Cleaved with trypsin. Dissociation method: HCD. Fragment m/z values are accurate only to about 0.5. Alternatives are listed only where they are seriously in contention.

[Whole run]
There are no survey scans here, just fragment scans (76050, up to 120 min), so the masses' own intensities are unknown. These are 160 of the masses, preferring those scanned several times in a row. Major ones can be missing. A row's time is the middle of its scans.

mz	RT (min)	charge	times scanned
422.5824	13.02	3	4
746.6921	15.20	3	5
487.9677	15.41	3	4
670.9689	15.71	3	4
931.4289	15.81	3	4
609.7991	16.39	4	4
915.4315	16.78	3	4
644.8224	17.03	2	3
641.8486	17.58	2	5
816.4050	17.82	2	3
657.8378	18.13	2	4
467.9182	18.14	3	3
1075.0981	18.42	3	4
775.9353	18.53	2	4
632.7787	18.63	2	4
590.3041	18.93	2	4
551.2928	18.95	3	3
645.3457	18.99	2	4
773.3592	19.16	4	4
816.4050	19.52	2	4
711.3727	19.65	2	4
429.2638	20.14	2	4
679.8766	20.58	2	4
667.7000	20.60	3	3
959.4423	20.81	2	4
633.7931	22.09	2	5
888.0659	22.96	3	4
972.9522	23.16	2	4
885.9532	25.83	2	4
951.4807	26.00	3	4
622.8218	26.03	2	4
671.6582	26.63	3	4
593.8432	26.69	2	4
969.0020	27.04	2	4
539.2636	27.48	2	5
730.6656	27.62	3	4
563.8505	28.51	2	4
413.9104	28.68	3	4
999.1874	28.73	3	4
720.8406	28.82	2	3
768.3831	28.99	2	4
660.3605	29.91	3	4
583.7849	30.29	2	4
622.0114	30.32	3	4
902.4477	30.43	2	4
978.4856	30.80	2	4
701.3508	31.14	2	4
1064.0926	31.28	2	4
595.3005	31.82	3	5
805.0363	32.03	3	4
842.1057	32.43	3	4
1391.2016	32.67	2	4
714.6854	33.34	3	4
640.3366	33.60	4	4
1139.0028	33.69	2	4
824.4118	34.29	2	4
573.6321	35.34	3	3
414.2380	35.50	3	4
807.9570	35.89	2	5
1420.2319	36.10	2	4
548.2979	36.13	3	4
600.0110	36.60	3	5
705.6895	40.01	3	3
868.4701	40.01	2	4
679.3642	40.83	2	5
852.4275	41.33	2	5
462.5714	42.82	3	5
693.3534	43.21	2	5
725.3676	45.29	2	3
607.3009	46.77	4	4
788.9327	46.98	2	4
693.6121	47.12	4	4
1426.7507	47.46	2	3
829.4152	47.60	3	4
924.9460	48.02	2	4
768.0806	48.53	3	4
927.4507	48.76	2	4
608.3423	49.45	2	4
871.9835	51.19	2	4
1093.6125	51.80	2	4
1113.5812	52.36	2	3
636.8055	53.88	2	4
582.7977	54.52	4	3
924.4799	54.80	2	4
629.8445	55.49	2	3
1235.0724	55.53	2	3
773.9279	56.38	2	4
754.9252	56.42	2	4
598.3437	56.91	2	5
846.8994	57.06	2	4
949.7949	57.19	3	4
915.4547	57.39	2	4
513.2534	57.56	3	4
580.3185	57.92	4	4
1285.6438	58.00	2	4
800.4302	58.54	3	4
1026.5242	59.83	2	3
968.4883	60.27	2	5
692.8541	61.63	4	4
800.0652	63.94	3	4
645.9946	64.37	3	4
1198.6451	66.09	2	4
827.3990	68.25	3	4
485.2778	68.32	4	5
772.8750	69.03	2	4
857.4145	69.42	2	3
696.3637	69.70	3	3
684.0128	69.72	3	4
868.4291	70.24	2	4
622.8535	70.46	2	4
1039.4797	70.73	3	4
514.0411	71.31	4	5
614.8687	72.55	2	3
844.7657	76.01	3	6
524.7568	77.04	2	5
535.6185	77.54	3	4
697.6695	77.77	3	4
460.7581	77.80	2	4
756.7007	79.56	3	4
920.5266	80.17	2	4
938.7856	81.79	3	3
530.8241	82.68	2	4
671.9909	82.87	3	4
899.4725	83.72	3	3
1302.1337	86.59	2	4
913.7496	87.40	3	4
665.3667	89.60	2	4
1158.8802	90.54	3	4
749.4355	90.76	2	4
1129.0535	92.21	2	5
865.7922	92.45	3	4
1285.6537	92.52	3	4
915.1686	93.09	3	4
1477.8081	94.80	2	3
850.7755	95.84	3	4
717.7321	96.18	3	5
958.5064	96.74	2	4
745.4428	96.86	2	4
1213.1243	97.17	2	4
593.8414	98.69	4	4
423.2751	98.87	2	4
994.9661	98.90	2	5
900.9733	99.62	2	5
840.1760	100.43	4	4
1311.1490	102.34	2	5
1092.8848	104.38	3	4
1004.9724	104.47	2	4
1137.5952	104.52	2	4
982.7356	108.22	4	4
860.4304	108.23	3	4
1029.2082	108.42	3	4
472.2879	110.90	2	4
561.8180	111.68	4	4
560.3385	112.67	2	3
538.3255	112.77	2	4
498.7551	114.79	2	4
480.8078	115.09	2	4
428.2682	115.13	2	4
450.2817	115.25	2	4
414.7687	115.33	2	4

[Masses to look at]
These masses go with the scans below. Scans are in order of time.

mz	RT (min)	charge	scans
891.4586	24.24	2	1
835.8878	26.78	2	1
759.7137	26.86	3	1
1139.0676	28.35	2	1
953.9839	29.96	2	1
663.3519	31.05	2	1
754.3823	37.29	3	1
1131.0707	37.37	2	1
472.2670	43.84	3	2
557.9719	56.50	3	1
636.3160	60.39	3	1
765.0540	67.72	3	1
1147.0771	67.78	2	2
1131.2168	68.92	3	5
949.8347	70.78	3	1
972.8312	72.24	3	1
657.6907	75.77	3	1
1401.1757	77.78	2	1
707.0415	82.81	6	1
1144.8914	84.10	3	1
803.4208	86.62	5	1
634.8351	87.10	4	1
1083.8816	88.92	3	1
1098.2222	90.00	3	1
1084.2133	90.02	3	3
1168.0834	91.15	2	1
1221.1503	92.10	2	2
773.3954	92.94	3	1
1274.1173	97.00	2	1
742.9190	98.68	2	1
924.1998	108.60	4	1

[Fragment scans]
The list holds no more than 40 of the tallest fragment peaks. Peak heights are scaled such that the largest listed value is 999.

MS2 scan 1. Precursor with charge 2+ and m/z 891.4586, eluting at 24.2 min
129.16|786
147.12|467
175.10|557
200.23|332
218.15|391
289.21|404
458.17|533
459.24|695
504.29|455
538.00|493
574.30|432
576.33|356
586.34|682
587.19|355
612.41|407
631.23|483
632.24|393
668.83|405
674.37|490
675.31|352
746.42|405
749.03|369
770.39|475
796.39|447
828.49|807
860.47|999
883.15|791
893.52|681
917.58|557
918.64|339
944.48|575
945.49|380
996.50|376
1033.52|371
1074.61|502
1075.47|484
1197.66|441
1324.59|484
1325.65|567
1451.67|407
Call: KDVDGAYMTKVDLQAK
Chance of being right: 99%
Labelled peaks: 129.16 y1-H2O; 459.24 y4; 586.34 b6; 458.17 b4; 1324.59 y12; 770.39 y14++; 147.12 y1; 574.30 y5; 218.15 y2; 1033.52 y9

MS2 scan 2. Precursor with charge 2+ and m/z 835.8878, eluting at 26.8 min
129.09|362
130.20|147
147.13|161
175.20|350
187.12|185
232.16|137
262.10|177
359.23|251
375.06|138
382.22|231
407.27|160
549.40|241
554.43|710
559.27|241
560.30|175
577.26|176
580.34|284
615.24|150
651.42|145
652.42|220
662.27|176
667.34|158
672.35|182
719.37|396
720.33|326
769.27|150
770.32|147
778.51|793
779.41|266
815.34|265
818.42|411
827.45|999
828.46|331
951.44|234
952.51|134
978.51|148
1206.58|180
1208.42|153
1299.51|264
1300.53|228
Call: DVSFDRSGFQYHGR
Chance of being right: 90%
Labelled peaks: 778.51 y13++; 554.43 y9++; 175.20 y1; 951.44 y8; 187.12 a2; 232.16 y2; 952.51 y8 iso1

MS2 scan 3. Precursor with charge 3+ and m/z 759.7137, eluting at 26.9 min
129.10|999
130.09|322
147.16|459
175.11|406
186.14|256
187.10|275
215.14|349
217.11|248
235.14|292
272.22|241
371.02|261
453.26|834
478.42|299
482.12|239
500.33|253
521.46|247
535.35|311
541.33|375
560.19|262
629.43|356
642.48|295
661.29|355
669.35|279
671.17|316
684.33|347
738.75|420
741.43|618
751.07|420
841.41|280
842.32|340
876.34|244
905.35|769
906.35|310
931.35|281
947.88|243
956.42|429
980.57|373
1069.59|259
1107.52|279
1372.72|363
Call: GKEKEVDGLLTSDPM[Oxidation]GSPVSSK
Chance of being right: 90%
Labelled peaks: 129.10 y1-H2O; 453.26 y9++; 905.35 y9; 147.16 y1; 956.42 b9; 1372.72 b13; 629.43 b12++; 661.29 y7; 671.17 b6; 535.35 b10++; 906.35 y9 iso1; 1107.52 y11; 1069.59 b10; 186.14 b2; 500.33 y5-NH3; 217.11 y2-NH3

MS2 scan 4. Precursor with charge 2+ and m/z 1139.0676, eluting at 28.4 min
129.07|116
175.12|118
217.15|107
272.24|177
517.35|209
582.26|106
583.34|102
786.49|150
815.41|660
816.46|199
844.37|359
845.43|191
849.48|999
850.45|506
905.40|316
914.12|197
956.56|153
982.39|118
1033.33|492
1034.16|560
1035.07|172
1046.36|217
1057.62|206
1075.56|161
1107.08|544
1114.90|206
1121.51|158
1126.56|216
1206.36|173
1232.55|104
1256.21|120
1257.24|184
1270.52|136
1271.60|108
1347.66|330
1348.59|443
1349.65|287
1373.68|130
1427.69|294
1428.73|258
Same neutral mass as scan 3, in a different charge state. Recurring here: that scan's b9, y9 and y11.
Call: GKEKEVDGLLTSDPM[Oxidation]GSPVSSK
Chance of being right: 90%
Labelled peaks: 1107.08 y11; 844.37 y17-H2O++; 905.40 y9; 1046.36 y20++; 517.35 y5; 1257.24 b12; 956.56 b9; 786.49 b7

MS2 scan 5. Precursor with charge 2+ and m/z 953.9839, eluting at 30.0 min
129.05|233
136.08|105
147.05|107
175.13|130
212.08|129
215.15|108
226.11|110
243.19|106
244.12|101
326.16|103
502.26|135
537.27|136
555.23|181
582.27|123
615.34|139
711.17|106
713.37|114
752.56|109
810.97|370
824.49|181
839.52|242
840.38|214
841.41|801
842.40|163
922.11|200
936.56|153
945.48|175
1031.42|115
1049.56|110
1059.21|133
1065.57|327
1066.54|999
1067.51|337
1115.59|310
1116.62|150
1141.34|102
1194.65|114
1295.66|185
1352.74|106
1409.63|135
Call: ASAGPGGGGTQPQPQ[Deamidated]LNQLK
Chance of being right: 75%
Also possible: ASAGPGGGGTQPQ[Deamidated]PQLNQLK (15%); ASAGPGGGGTQ[Deamidated]PQPQLNQLK (5%)
The site of the modification is ambiguous.
Labelled peaks, taking the likeliest candidate: 1066.54 y9; 841.41 y7; 810.97 y16++; 1067.51 y9 iso1; 839.52 y17++; 129.05 y1-H2O; 1295.66 y11; 555.23 b8; 842.40 y7 iso1; 615.34 y5; 537.27 b8-H2O; 1409.63 y13; 502.26 y4; 212.08 b3-H2O; 1194.65 y10; 713.37 b10; 1049.56 y9-NH3; 147.05 y1; 1352.74 y12

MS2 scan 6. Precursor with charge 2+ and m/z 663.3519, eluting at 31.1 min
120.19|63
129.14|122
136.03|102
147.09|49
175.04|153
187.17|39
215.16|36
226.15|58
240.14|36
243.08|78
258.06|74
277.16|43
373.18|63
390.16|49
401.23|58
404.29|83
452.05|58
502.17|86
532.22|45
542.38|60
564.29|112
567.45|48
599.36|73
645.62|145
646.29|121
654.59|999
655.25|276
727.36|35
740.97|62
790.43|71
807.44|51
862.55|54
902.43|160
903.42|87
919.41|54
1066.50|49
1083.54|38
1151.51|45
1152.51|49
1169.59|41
Call: QNFELLYSRR
Chance of being right: 99%
Labelled peaks: 654.59 prec-H2O++; 655.25 prec-NH3++; 175.04 y1; 564.29 y4-NH3; 136.03 immonium Y; 502.17 b4-NH3; 404.29 y6++; 243.08 b2; 599.36 y9++; 790.43 y6-NH3; 373.18 b3-NH3; 120.19 immonium F; 542.38 y8++; 401.23 y3-NH3; 226.15 b2-NH3; 919.41 y7-NH3; 807.44 y6; 390.16 b3; 1066.50 y8-NH3; 1151.51 b9; 1083.54 y8; 215.16 a2; 727.36 b6-H2O

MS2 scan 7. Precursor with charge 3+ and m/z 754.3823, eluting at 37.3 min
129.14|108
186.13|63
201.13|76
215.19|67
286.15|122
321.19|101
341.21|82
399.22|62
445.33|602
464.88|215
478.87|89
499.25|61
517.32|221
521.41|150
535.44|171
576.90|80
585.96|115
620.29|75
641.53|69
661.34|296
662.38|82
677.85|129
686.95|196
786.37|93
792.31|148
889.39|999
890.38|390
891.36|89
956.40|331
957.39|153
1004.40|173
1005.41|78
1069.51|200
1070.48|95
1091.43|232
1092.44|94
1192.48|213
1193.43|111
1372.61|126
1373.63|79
Compared with scan 3, this peptide measures about 15.99 Da lighter. Recurring here: scan 3's b2, b9, b10, b10++, b13 and y7. Shifted by that mass, divided by the ion's charge: scan 3's y9 to 889.39, y9++ to 445.33, y11 to 1091.43.
Call: GKEKEVDGLLTSDPMGSPVSSK
Chance of being right: 99%
Labelled peaks: 889.39 y9; 445.33 y9++; 890.38 y9 iso1; 956.40 b9; 661.34 y7; 1091.43 y11; 517.32 y5; 1192.48 y12; 1069.51 b10; 686.95 b13++; 1004.40 y10; 535.44 b10++; 957.39 b9 iso1; 792.31 y8; 677.85 b13-H2O++; 1372.61 b13; 585.96 b11++; 1193.43 y12 iso1; 321.19 y3; 1070.48 b10 iso1; 1092.44 y11 iso1; 786.37 b7; 478.87 b9++; 662.38 y7 iso1; 576.90 b11-H2O++; 1373.63 b13 iso1; 620.29 b12-H2O++; 186.13 b2; 499.25 y5-H2O

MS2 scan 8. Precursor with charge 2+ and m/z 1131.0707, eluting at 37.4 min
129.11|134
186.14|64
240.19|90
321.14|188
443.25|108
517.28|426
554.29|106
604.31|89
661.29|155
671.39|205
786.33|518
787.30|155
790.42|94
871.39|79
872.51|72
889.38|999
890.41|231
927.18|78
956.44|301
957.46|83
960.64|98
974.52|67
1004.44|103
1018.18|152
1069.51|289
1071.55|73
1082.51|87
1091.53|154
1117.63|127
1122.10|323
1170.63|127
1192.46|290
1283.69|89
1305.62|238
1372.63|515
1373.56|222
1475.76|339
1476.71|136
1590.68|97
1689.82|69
The same neutral mass as scan 7, at another charge and at about the same time. The peaks in common include that scan's b13, y3, y5, y7, y9, y10, y11 and y12.
Call: GKEKEVDGLLTSDPMGSPVSSK
Chance of being right: 99%
Labelled peaks: 889.38 y9; 786.33 b7; 1372.63 b13; 517.28 y5; 1475.76 y15; 1122.10 prec-H2O++; 956.44 b9; 1192.46 y12; 1069.51 b10; 1305.62 y13; 890.41 y9 iso1; 1373.56 b13 iso1; 671.39 b6; 321.14 y3; 787.30 b7 iso1; 661.29 y7; 1091.53 y11; 1476.71 y15 iso1; 129.11 y1-H2O; 1170.63 b11; 443.25 b4; 554.29 b5-H2O; 1004.44 y10; 1590.68 y16; 604.31 y6; 957.46 b9 iso1; 871.39 y9-H2O; 1689.82 y17; 186.14 b2

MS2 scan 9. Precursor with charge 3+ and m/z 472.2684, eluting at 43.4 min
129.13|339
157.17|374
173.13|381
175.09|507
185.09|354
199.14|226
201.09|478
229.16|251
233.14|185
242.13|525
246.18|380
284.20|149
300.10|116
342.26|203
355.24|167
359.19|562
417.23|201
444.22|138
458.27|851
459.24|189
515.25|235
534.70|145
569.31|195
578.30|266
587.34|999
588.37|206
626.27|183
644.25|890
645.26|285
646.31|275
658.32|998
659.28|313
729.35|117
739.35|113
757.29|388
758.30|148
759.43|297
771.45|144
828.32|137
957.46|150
Call: KVTDAEIAEVLAR
Chance of being right: 99%
Labelled peaks: 587.34 y5; 658.32 y6; 644.25 b6; 458.27 y4; 359.19 y3; 175.09 y1; 757.29 b7; 246.18 y2; 157.17 y1-H2O; 659.28 y6 iso1; 645.26 b6 iso1; 515.25 b5; 588.37 y5 iso1; 342.26 y3-NH3; 569.31 y5-H2O; 459.24 y4 iso1; 626.27 b6-H2O; 957.46 b9; 758.30 b7 iso1; 534.70 y10-H2O++; 771.45 y7; 444.22 b4; 828.32 b8; 739.35 b7-H2O

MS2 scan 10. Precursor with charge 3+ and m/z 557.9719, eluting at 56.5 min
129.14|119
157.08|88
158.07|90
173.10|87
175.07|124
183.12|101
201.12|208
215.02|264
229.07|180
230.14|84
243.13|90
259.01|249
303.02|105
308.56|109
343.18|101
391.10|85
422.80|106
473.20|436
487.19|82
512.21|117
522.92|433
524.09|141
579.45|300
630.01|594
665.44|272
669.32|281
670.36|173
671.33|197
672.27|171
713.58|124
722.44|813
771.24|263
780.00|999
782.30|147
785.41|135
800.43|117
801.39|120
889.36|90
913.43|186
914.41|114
Call: IDNATLAELDALRTR
Chance of being right: 99%
Labelled peaks: 780.00 y14++; 722.44 y13++; 630.01 y11++; 522.92 y9++; 579.45 y10++; 665.44 y12++; 201.12 a2; 229.07 b2; 175.07 y1; 422.80 y7++; 343.18 b3; 158.07 y1-NH3; 157.08 y1-H2O; 487.19 y8++ or a5

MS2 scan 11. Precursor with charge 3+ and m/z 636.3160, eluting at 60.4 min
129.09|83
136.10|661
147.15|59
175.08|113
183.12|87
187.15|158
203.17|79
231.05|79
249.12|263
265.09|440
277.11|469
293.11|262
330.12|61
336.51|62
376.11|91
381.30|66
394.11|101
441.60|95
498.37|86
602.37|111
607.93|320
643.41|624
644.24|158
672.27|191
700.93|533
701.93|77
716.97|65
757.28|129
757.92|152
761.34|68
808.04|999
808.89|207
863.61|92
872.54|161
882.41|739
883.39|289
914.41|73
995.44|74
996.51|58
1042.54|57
Call: YETIDAPQIDDLMARR
Chance of being right: 99%
Labelled peaks: 808.04 y14++; 136.10 immonium Y; 643.41 y11++; 700.93 y12++; 265.09 a2; 607.93 y10++; 293.11 b2; 872.54 y15++; 757.28 y13++; 175.08 y1; 394.11 b3; 863.61 y15-H2O++; 376.11 b3-H2O; 761.34 y6; 381.30 y6++; 147.15 b2++

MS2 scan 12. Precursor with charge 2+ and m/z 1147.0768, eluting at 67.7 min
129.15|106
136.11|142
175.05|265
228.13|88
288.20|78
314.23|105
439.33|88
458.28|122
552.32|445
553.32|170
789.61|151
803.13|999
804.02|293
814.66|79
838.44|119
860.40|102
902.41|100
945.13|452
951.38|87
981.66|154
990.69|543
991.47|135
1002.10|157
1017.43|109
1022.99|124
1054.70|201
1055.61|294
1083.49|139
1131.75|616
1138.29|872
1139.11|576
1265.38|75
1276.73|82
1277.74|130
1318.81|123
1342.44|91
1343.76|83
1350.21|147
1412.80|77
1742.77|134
Call: SPEYPDGRDIIVIGNDITYR
Chance of being right: 99%
Labelled peaks: 803.13 y14++; 1138.29 prec-H2O++; 990.69 y17++; 552.32 y4; 175.05 y1; 553.32 y4 iso1; 981.66 y17-H2O++; 136.11 immonium Y; 838.44 y7; 1017.43 b9; 314.23 b3; 860.40 y15++; 902.41 b8; 1342.44 b12; 439.33 y3; 951.38 y8; 1276.73 y11

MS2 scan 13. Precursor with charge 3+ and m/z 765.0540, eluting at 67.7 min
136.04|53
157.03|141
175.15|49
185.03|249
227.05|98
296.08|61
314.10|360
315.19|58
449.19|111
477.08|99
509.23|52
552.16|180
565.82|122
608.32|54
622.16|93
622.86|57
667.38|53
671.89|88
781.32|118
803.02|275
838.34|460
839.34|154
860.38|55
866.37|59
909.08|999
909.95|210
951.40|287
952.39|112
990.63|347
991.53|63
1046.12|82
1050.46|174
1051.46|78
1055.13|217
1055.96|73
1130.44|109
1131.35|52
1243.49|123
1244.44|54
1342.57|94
Same neutral mass as scan 12, in a different charge state and at about the same time. The peaks in common include that scan's b12, y1, y4, y7, y8, y14++, y15++ and y17++.
Call: SPEYPDGRDIIVIGNDITYR
Chance of being right: 99%
Labelled peaks: 909.08 y16++; 838.34 y7; 314.10 b3; 990.63 y17++; 951.40 y8; 803.02 y14++; 185.03 b2; 1055.13 y18++; 552.16 y4; 1050.46 y9; 839.34 y7 iso1; 157.03 a2 or y1-H2O; 1243.49 b11; 565.82 b10++; 781.32 y6; 952.39 y8 iso1; 449.19 a4; 1130.44 b10; 477.08 b4; 1342.57 b12; 622.16 b11++; 671.89 b12++; 1046.12 y18-H2O++; 1051.46 y9 iso1; 296.08 b3-H2O; 860.38 y15++; 1244.44 b11 iso1; 136.04 immonium Y; 667.38 y5; 509.23 b9++; 1131.35 b10 iso1; 175.15 y1

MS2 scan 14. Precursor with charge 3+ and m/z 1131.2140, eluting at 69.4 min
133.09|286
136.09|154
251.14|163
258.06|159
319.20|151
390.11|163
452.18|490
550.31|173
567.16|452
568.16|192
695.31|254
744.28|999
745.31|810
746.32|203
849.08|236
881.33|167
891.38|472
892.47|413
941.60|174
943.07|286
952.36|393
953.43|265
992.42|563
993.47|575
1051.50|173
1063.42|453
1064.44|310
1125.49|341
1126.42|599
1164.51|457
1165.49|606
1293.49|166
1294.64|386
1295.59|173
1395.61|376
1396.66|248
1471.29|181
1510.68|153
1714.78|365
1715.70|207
Call: YVLTGRYDSAPATDGSGTALGWTVAWKN[Deamidated]NYR
Chance of being right: 85%
Labelled peaks: 1126.42 b10; 452.18 y3; 567.16 y4; 952.36 y7; 1294.64 b12; 1395.61 y11 or b13; 1125.49 prec-H2O+++; 953.43 y7 iso1; 695.31 y5; 568.16 y4 iso1; 941.60 y17++; 1051.50 y8; 1295.59 b12 iso1; 881.33 y6; 136.09 immonium Y; 1510.68 b14

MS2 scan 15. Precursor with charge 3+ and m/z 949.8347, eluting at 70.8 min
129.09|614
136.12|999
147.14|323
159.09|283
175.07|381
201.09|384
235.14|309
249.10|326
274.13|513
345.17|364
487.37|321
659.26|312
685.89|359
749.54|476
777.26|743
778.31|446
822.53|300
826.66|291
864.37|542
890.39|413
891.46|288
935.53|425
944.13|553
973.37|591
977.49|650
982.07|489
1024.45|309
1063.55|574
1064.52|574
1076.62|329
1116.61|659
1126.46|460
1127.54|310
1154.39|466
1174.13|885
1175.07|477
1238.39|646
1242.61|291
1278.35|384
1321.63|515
Call: ASDVKDSSLRVPN[Deamidated]GVSGTVIDVQVFTR
Chance of being right: 90%
Labelled peaks: 1174.13 y22++; 1116.61 y21++; 977.49 y8; 1238.39 y23++; 973.37 y18++; 944.13 prec-H2O+++; 864.37 y7; 1321.63 y12; 274.13 b3; 749.54 y6; 175.07 y1; 685.89 b13++; 1076.62 y9; 826.66 b17-H2O++; 159.09 b2

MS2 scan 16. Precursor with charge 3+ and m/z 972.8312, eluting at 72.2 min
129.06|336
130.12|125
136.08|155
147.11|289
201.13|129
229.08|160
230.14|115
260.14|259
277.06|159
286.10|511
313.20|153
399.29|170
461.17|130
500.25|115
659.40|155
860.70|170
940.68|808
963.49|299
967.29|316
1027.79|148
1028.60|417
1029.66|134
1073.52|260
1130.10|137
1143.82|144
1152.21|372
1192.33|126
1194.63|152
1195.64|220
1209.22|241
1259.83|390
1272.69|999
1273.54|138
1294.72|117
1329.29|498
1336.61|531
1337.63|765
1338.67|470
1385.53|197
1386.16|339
Call: [Formyl]-SLGITNPEEIDRYSLRQEANNDILK
Chance of being right: 35%
Labelled peaks: 1272.69 b22++; 286.10 b3; 1329.29 b23++; 1259.83 y21++; 1152.21 y19++; 1386.16 b24++; 129.06 y1-H2O; 147.11 y1; 260.14 y2; 1209.22 y20++; 399.29 b4; 860.70 y14++; 229.08 b2; 136.08 immonium Y; 201.13 a2; 500.25 b5

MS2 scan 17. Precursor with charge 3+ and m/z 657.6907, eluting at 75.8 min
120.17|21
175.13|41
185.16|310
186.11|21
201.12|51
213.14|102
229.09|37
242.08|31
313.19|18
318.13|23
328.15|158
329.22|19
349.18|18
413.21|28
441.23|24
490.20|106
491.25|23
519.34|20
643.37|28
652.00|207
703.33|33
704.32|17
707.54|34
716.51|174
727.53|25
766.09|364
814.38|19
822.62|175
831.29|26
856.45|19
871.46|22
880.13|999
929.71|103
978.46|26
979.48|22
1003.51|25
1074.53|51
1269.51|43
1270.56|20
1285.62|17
Call: no peptide assigned

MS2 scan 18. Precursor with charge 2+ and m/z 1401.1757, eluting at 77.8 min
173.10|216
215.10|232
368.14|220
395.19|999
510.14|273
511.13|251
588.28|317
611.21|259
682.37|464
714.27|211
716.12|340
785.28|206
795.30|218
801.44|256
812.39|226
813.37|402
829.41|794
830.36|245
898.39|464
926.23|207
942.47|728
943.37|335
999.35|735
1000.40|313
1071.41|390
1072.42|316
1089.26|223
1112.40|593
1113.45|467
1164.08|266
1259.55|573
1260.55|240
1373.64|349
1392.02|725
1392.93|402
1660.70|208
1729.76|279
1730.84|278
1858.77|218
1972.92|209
Call: KLSEEEILENQDLFLTSEATDYGR isolated at M+1
Chance of being right: 20%
Also possible: KLSEEEILENQ[Deamidated]DLFLTSEATDYGR (10%); KLSEEEILEN[Deamidated]QDLFLTSEATDYGR (10%)
Labelled peaks, taking the likeliest candidate: 395.19 y3; 829.41 b7; 999.35 y9; 942.47 b8; 1392.02 prec-H2O++; 1112.40 y10; 1259.55 y11; 1113.45 y10 iso1; 682.37 y6; 898.39 y8; 1071.41 b9; 716.12 b6; 943.37 b8 iso1; 1072.42 b9 iso1; 1000.40 y9 iso1; 1729.76 y15; 1730.84 y15 iso1; 510.14 y4; 611.21 y5; 801.44 a7; 830.36 b7 iso1; 1260.55 y11 iso1; 215.10 y2-NH3; 812.39 b7-NH3; 1858.77 y16; 1972.92 b17-NH3

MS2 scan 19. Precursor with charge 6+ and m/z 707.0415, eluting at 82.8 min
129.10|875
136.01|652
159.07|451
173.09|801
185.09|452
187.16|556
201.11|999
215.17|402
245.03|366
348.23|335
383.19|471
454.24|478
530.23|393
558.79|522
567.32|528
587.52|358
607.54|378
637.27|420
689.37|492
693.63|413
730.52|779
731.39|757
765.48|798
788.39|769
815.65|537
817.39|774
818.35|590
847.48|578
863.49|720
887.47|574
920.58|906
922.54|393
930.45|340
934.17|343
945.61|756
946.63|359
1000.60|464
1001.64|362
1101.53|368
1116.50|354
Call: ITLVDRN[Deamidated]HSHLWKPLLHEVATGSLDEGVDALSYLAHAR isolated at M+2
Chance of being right: 50%
Also possible: ITLVDRNHSHLWKPLLHEVATGSLDEGVDALSYLAHAR isolated at M+3 (35%)
The extra dalton could be deamidation or an isotope peak.
Labelled peaks, taking the likeliest candidate: 730.52 y6; 817.39 y7; 136.01 immonium Y; 887.47 y17++; 187.16 a2; 567.32 y5; 558.79 y10++; 454.24 y4; 383.19 y3; 159.07 immonium W; 215.17 b2; 1116.50 y10; 930.45 y8

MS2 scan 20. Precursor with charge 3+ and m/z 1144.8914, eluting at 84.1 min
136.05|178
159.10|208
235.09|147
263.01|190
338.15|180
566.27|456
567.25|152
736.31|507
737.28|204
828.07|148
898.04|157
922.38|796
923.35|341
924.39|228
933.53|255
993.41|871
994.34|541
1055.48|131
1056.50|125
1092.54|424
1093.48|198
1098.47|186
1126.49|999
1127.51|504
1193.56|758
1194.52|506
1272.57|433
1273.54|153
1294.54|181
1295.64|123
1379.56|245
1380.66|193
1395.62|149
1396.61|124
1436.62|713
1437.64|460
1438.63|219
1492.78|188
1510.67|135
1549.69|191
Against scan 14, the neutral mass is about 41.03 Da heavier. Recurring here: scan 14's b10, b12 and b14. Shifted by that mass: scan 14's y5 to 736.31, y6 to 922.38, y7 to 993.41, y8 to 1092.54.
Call: YVLTGRYDSAPATDGSGTALGWTVAWK[Acetyl]NNYR
Chance of being right: 90%
Labelled peaks: 1126.49 b10; 993.41 y7; 922.38 y6; 1193.56 y9; 1436.62 y11; 994.34 y7 iso1; 736.31 y5; 1194.52 y9 iso1; 1127.51 b10 iso1; 1437.64 y11 iso1; 566.27 y4; 1092.54 y8; 923.35 y6 iso1; 933.53 y16++ or b19-H2O++; 1379.56 y10; 159.10 immonium W; 737.28 y5 iso1; 1093.48 y8 iso1; 1380.66 y10 iso1; 1549.69 y12; 263.01 b2; 1098.47 a10; 1294.54 b12; 338.15 y2; 136.05 immonium Y; 898.04 b18-H2O++; 567.25 y4 iso1; 1395.62 b13; 828.07 b16++; 235.09 a2; 1510.67 b14; 1055.48 b9; 1396.61 b13 iso1; 1295.64 b12 iso1

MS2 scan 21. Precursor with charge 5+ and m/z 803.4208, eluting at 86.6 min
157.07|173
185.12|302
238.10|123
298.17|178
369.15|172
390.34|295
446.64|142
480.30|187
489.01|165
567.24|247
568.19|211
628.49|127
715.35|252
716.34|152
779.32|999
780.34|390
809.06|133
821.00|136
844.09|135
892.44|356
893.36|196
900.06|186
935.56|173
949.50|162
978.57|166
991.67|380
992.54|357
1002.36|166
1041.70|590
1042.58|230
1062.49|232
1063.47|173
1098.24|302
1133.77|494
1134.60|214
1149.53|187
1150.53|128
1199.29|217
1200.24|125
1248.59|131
Call: LAIVIDDFGYRPHNENQVLAMPSAISVAVLPDSPHAR
Chance of being right: 90%
Labelled peaks: 779.32 y7; 1041.70 b18++; 1133.77 b20++; 780.34 y7 iso1; 991.67 y9; 892.44 y8; 185.12 b2; 1098.24 b19++; 390.34 y7++; 567.24 y5; 1062.49 y10; 1199.29 b21++; 893.36 y8 iso1; 480.30 y4; 1149.53 b32+++; 298.17 b3; 1063.47 y10 iso1; 157.07 a2 or y1-H2O; 446.64 y8++; 809.06 y16++; 1248.59 y12

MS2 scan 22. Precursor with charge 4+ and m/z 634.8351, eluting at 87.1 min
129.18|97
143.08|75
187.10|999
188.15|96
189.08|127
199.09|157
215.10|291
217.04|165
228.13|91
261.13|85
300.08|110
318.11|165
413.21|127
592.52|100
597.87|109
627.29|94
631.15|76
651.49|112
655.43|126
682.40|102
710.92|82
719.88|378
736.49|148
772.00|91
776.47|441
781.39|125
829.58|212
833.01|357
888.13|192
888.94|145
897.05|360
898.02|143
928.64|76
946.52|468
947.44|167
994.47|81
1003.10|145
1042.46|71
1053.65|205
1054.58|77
Call: TLSETIVQLIEDAENKEKYANK
Chance of being right: 99%
Labelled peaks: 187.10 a2; 946.52 y16++; 776.47 y13++; 719.88 y12++; 897.05 y15++; 833.01 y14++; 215.10 b2; 1053.65 y18++; 888.13 y15-H2O++; 1003.10 y17++; 413.21 b4-H2O; 655.43 y11++; 597.87 y10++; 129.18 y1-H2O; 627.29 b6-H2O; 772.00 b14++; 261.13 y2; 710.92 y12-H2O++; 994.47 y8

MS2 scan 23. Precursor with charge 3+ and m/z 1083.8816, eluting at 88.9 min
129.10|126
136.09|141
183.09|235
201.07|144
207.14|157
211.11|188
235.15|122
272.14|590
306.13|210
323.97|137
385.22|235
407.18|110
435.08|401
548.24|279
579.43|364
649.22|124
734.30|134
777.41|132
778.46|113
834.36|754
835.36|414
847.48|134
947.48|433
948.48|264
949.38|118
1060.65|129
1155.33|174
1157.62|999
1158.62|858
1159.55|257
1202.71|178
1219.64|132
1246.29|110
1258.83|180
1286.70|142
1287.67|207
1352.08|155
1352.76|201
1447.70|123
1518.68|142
Call: AYAEIWLDQEKVATTDEEPILGQTYLPR
Chance of being right: 99%
Labelled peaks: 1157.62 y10; 1158.62 y10 iso1; 834.36 y7; 272.14 y2; 947.48 y8; 835.36 y7 iso1; 435.08 b4; 579.43 y10++; 548.24 y4 or b5; 948.48 y8 iso1; 385.22 y3; 306.13 b3; 1258.83 y22++; 207.14 a2; 1352.08 b24++ or y23++; 1286.70 y11; 136.09 immonium Y; 734.30 b6; 847.48 b7; 777.41 y6; 1219.64 b10; 1060.65 y9; 649.22 y5; 235.15 b2; 407.18 a4

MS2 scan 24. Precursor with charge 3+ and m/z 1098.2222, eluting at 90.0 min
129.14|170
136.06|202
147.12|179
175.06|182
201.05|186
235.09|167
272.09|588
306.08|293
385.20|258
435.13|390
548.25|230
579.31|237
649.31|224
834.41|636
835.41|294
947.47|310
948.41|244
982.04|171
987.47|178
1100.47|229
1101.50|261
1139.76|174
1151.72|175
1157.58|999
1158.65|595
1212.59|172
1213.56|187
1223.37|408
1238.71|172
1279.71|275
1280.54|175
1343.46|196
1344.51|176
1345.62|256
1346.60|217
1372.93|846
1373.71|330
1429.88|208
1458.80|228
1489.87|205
Call: not identified

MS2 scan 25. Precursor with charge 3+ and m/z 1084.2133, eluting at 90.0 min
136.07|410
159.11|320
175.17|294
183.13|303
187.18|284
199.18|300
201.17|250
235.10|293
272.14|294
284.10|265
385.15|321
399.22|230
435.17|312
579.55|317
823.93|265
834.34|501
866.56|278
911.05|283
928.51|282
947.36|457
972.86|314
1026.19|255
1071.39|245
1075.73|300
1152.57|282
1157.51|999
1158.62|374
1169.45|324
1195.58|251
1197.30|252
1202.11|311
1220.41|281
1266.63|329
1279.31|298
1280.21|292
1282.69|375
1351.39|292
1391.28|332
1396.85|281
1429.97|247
Call: AYAEIWLDQEKVATTDEEPILGQTYLPR isolated at M+1
Chance of being right: 85%
Labelled peaks: 1157.51 y10; 834.34 y7; 947.36 y8; 136.07 immonium Y; 1158.62 y10 iso1; 385.15 y3; 159.11 immonium W; 579.55 y10++; 435.17 b4; 1202.11 y21++; 175.17 y1; 272.14 y2; 235.10 b2; 1351.39 y23++ or b24++

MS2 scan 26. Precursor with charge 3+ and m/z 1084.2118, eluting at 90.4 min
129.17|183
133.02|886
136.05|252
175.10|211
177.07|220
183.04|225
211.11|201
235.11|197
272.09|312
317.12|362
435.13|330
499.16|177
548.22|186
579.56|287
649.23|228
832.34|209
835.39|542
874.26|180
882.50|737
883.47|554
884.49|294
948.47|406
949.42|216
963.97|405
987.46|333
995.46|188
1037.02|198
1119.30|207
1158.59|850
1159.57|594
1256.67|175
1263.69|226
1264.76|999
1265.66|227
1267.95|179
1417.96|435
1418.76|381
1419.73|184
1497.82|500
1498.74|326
Relative to scan 23, this peptide measures about 0.99 Da heavier. Recurring here: scan 23's b2, b4, y2 and y5.
Call: AYAEIWLDQEKVATTDEEPILGQ[Deamidated]TYLPR
Chance of being right: 85%
Labelled peaks: 1158.59 y10; 1159.57 y10 iso1; 835.39 y7; 948.47 y8; 435.13 b4; 272.09 y2; 136.05 immonium Y; 649.23 y5; 949.42 y8 iso1; 175.10 y1; 235.11 b2; 548.22 y4 or b5

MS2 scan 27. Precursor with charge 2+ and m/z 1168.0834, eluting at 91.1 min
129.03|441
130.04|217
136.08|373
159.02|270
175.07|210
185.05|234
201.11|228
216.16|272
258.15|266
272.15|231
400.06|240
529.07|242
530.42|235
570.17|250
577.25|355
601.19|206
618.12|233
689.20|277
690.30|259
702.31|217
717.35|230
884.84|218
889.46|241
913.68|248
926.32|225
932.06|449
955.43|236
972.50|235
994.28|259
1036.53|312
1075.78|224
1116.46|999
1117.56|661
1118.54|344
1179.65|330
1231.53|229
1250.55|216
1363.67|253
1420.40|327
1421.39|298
Call: LASQLSGWELN[Deamidated]VM[Oxidation]TVDDLQAK
Chance of being right: 85%
Labelled peaks: 129.03 y1-H2O; 1036.53 y9; 689.20 y6; 159.02 immonium W; 1363.67 y12; 889.46 y8; 400.06 b4; 955.43 b9-NH3; 972.50 b9; 185.05 b2; 272.15 b3; 201.11 y2-NH3; 1250.55 y11

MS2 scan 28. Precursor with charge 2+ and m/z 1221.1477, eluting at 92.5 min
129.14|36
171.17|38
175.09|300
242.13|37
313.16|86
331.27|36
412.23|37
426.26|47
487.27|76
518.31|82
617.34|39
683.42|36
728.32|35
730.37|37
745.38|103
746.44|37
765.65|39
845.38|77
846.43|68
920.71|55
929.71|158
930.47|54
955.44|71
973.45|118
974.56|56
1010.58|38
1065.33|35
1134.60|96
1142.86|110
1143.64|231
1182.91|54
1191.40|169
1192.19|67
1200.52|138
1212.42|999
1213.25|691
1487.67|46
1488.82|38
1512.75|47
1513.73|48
Call: VVNVGDVVEVMVLDIDEERRR
Chance of being right: 99%
Labelled peaks: 1212.42 prec-H2O++; 175.09 y1; 929.71 y15++; 973.45 y7; 745.38 y5; 313.16 b3; 487.27 y3; 955.44 y7-H2O; 974.56 y7 iso1; 1513.73 y12-NH3; 1512.75 y12-H2O; 171.17 a2; 1010.58 b10; 412.23 b4; 746.44 y5 iso1; 683.42 b7; 331.27 y2; 728.32 y5-NH3

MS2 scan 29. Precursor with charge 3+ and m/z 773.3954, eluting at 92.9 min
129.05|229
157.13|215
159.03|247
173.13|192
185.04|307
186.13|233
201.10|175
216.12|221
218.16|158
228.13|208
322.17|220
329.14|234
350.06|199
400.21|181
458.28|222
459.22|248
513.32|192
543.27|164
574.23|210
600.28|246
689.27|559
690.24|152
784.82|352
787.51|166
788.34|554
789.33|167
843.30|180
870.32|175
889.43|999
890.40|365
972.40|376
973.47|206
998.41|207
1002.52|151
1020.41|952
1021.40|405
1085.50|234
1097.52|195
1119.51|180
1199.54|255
Compared with scan 27, the neutral mass is about 16.99 Da lighter. Shared peaks include that scan's b2, b4, b9, y6 and y8.
Call: LASQLSGWELNVMTVDDLQAK
Chance of being right: 99%
Labelled peaks: 889.43 y8; 1020.41 y9; 689.27 y6; 788.34 y7; 1021.40 y9 iso1; 972.40 b9; 890.40 y8 iso1; 185.04 b2; 1199.54 b11; 459.22 y4; 159.03 immonium W; 600.28 b6; 1085.50 b10; 329.14 y3-NH3 or b7++; 129.05 y1-H2O; 157.13 a2; 574.23 y5; 973.47 b9 iso1; 513.32 b5; 400.21 b4; 843.30 b8; 1119.51 y10; 201.10 y2-NH3; 789.33 y7 iso1; 543.27 b10++; 218.16 y2; 690.24 y6 iso1

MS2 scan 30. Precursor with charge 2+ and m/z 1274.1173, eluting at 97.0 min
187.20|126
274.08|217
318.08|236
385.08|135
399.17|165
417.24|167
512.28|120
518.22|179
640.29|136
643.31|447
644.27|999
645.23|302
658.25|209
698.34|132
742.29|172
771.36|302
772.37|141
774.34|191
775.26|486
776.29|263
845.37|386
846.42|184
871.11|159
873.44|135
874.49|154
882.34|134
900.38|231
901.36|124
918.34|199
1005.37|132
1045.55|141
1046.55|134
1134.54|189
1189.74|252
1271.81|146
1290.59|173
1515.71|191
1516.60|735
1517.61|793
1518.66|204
Call: TTDVTGTIELPEGVEMVMPGDN[Deamidated]IK
Chance of being right: 75%
Labelled peaks: 644.27 y6; 1517.61 y14 iso1; 1516.60 y14; 775.26 y7; 771.36 b8-H2O; 645.23 y6 iso1; 776.29 y7 iso1; 318.08 b3; 900.38 b9-H2O; 658.25 b7-H2O; 918.34 b9; 1134.54 y10; 518.22 b5; 1290.59 y12; 417.24 b4; 399.17 b4-H2O; 871.11 y16-H2O++; 874.49 y8; 772.37 b8-H2O iso1; 1005.37 y9; 901.36 b9-H2O iso1

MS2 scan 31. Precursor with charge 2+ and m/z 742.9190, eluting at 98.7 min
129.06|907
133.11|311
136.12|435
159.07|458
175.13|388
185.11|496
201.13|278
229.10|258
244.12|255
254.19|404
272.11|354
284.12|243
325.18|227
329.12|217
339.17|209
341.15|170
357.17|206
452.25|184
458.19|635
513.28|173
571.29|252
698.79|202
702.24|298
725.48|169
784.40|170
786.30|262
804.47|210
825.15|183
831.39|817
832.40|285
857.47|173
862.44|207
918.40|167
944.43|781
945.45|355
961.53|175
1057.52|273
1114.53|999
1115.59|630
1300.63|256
Call: LASVGLIEMIPWR
Chance of being right: 99%
Labelled peaks: 1114.53 y9; 831.39 y6; 944.43 y7; 458.19 y3; 1115.59 y9 iso1; 185.11 b2; 159.07 immonium W; 175.13 y1; 945.45 y7 iso1; 272.11 b3; 702.24 y5; 832.40 y6 iso1; 1057.52 y8; 1300.63 y11; 244.12 a3; 571.29 y4; 513.28 a6

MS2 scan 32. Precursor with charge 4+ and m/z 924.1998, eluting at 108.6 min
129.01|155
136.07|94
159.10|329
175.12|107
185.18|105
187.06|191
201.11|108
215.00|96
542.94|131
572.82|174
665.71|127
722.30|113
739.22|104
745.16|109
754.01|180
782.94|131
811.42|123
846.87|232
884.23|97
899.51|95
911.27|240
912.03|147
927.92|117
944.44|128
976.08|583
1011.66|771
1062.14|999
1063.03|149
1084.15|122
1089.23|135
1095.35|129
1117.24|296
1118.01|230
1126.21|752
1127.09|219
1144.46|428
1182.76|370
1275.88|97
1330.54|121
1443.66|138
Call: MDPTRGQSAAEWLQTAEEADIAWVLK[Trimethyl]TYGEER
Chance of being right: 30%
Labelled peaks: 1062.14 y18++; 1011.66 y17++; 1126.21 y19++; 976.08 y16++; 1144.46 b11; 1182.76 y20++; 159.10 immonium W; 1117.24 y19-H2O++; 846.87 y14++; 754.01 y12++; 572.82 b11++; 1443.66 b13; 944.44 b9; 665.71 b12++; 811.42 y13++; 1084.15 y28+++; 1330.54 b12; 927.92 b17-H2O++; 722.30 b13++; 175.12 y1; 1275.88 y21++; 136.07 immonium Y

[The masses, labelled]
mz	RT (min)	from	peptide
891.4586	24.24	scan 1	KDVDGAYMTKVDLQAK
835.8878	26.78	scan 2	DVSFDRSGFQYHGR
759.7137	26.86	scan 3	GKEKEVDGLLTSDPM[Oxidation]GSPVSSK
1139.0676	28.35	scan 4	GKEKEVDGLLTSDPM[Oxidation]GSPVSSK
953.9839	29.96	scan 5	ASAGPGGGGTQPQPQ[Deamidated]LNQLK (site uncertain)
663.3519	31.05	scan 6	QNFELLYSRR
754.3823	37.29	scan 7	GKEKEVDGLLTSDPMGSPVSSK
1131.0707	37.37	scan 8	GKEKEVDGLLTSDPMGSPVSSK
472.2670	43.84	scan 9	KVTDAEIAEVLAR
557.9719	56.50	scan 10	IDNATLAELDALRTR
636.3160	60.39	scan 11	YETIDAPQIDDLMARR
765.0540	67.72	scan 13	SPEYPDGRDIIVIGNDITYR
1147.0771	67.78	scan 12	SPEYPDGRDIIVIGNDITYR
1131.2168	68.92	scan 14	YVLTGRYDSAPATDGSGTALGWTVAWKN[Deamidated]NYR
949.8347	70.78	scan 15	ASDVKDSSLRVPN[Deamidated]GVSGTVIDVQVFTR
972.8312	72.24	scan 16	[Formyl]-SLGITNPEEIDRYSLRQEANNDILK (only a guess)
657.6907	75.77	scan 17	unlabelled
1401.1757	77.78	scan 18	KLSEEEILENQDLFLTSEATDYGR isolated at M+1 (only a guess)
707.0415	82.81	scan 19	ITLVDRN[Deamidated]HSHLWKPLLHEVATGSLDEGVDALSYLAHAR isolated at M+2 (uncertain)
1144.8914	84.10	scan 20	YVLTGRYDSAPATDGSGTALGWTVAWK[Acetyl]NNYR
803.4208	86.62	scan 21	LAIVIDDFGYRPHNENQVLAMPSAISVAVLPDSPHAR
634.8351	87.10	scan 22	TLSETIVQLIEDAENKEKYANK
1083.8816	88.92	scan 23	AYAEIWLDQEKVATTDEEPILGQTYLPR
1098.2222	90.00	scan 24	unlabelled
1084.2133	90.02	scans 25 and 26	AYAEIWLDQEKVATTDEEPILGQ[Deamidated]TYLPR
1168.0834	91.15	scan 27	LASQLSGWELN[Deamidated]VM[Oxidation]TVDDLQAK
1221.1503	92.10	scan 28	VVNVGDVVEVMVLDIDEERRR
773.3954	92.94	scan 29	LASQLSGWELNVMTVDDLQAK
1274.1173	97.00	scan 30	TTDVTGTIELPEGVEMVMPGDN[Deamidated]IK (uncertain)
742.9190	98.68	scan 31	LASVGLIEMIPWR
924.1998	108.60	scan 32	MDPTRGQSAAEWLQTAEEADIAWVLK[Trimethyl]TYGEER (only a guess)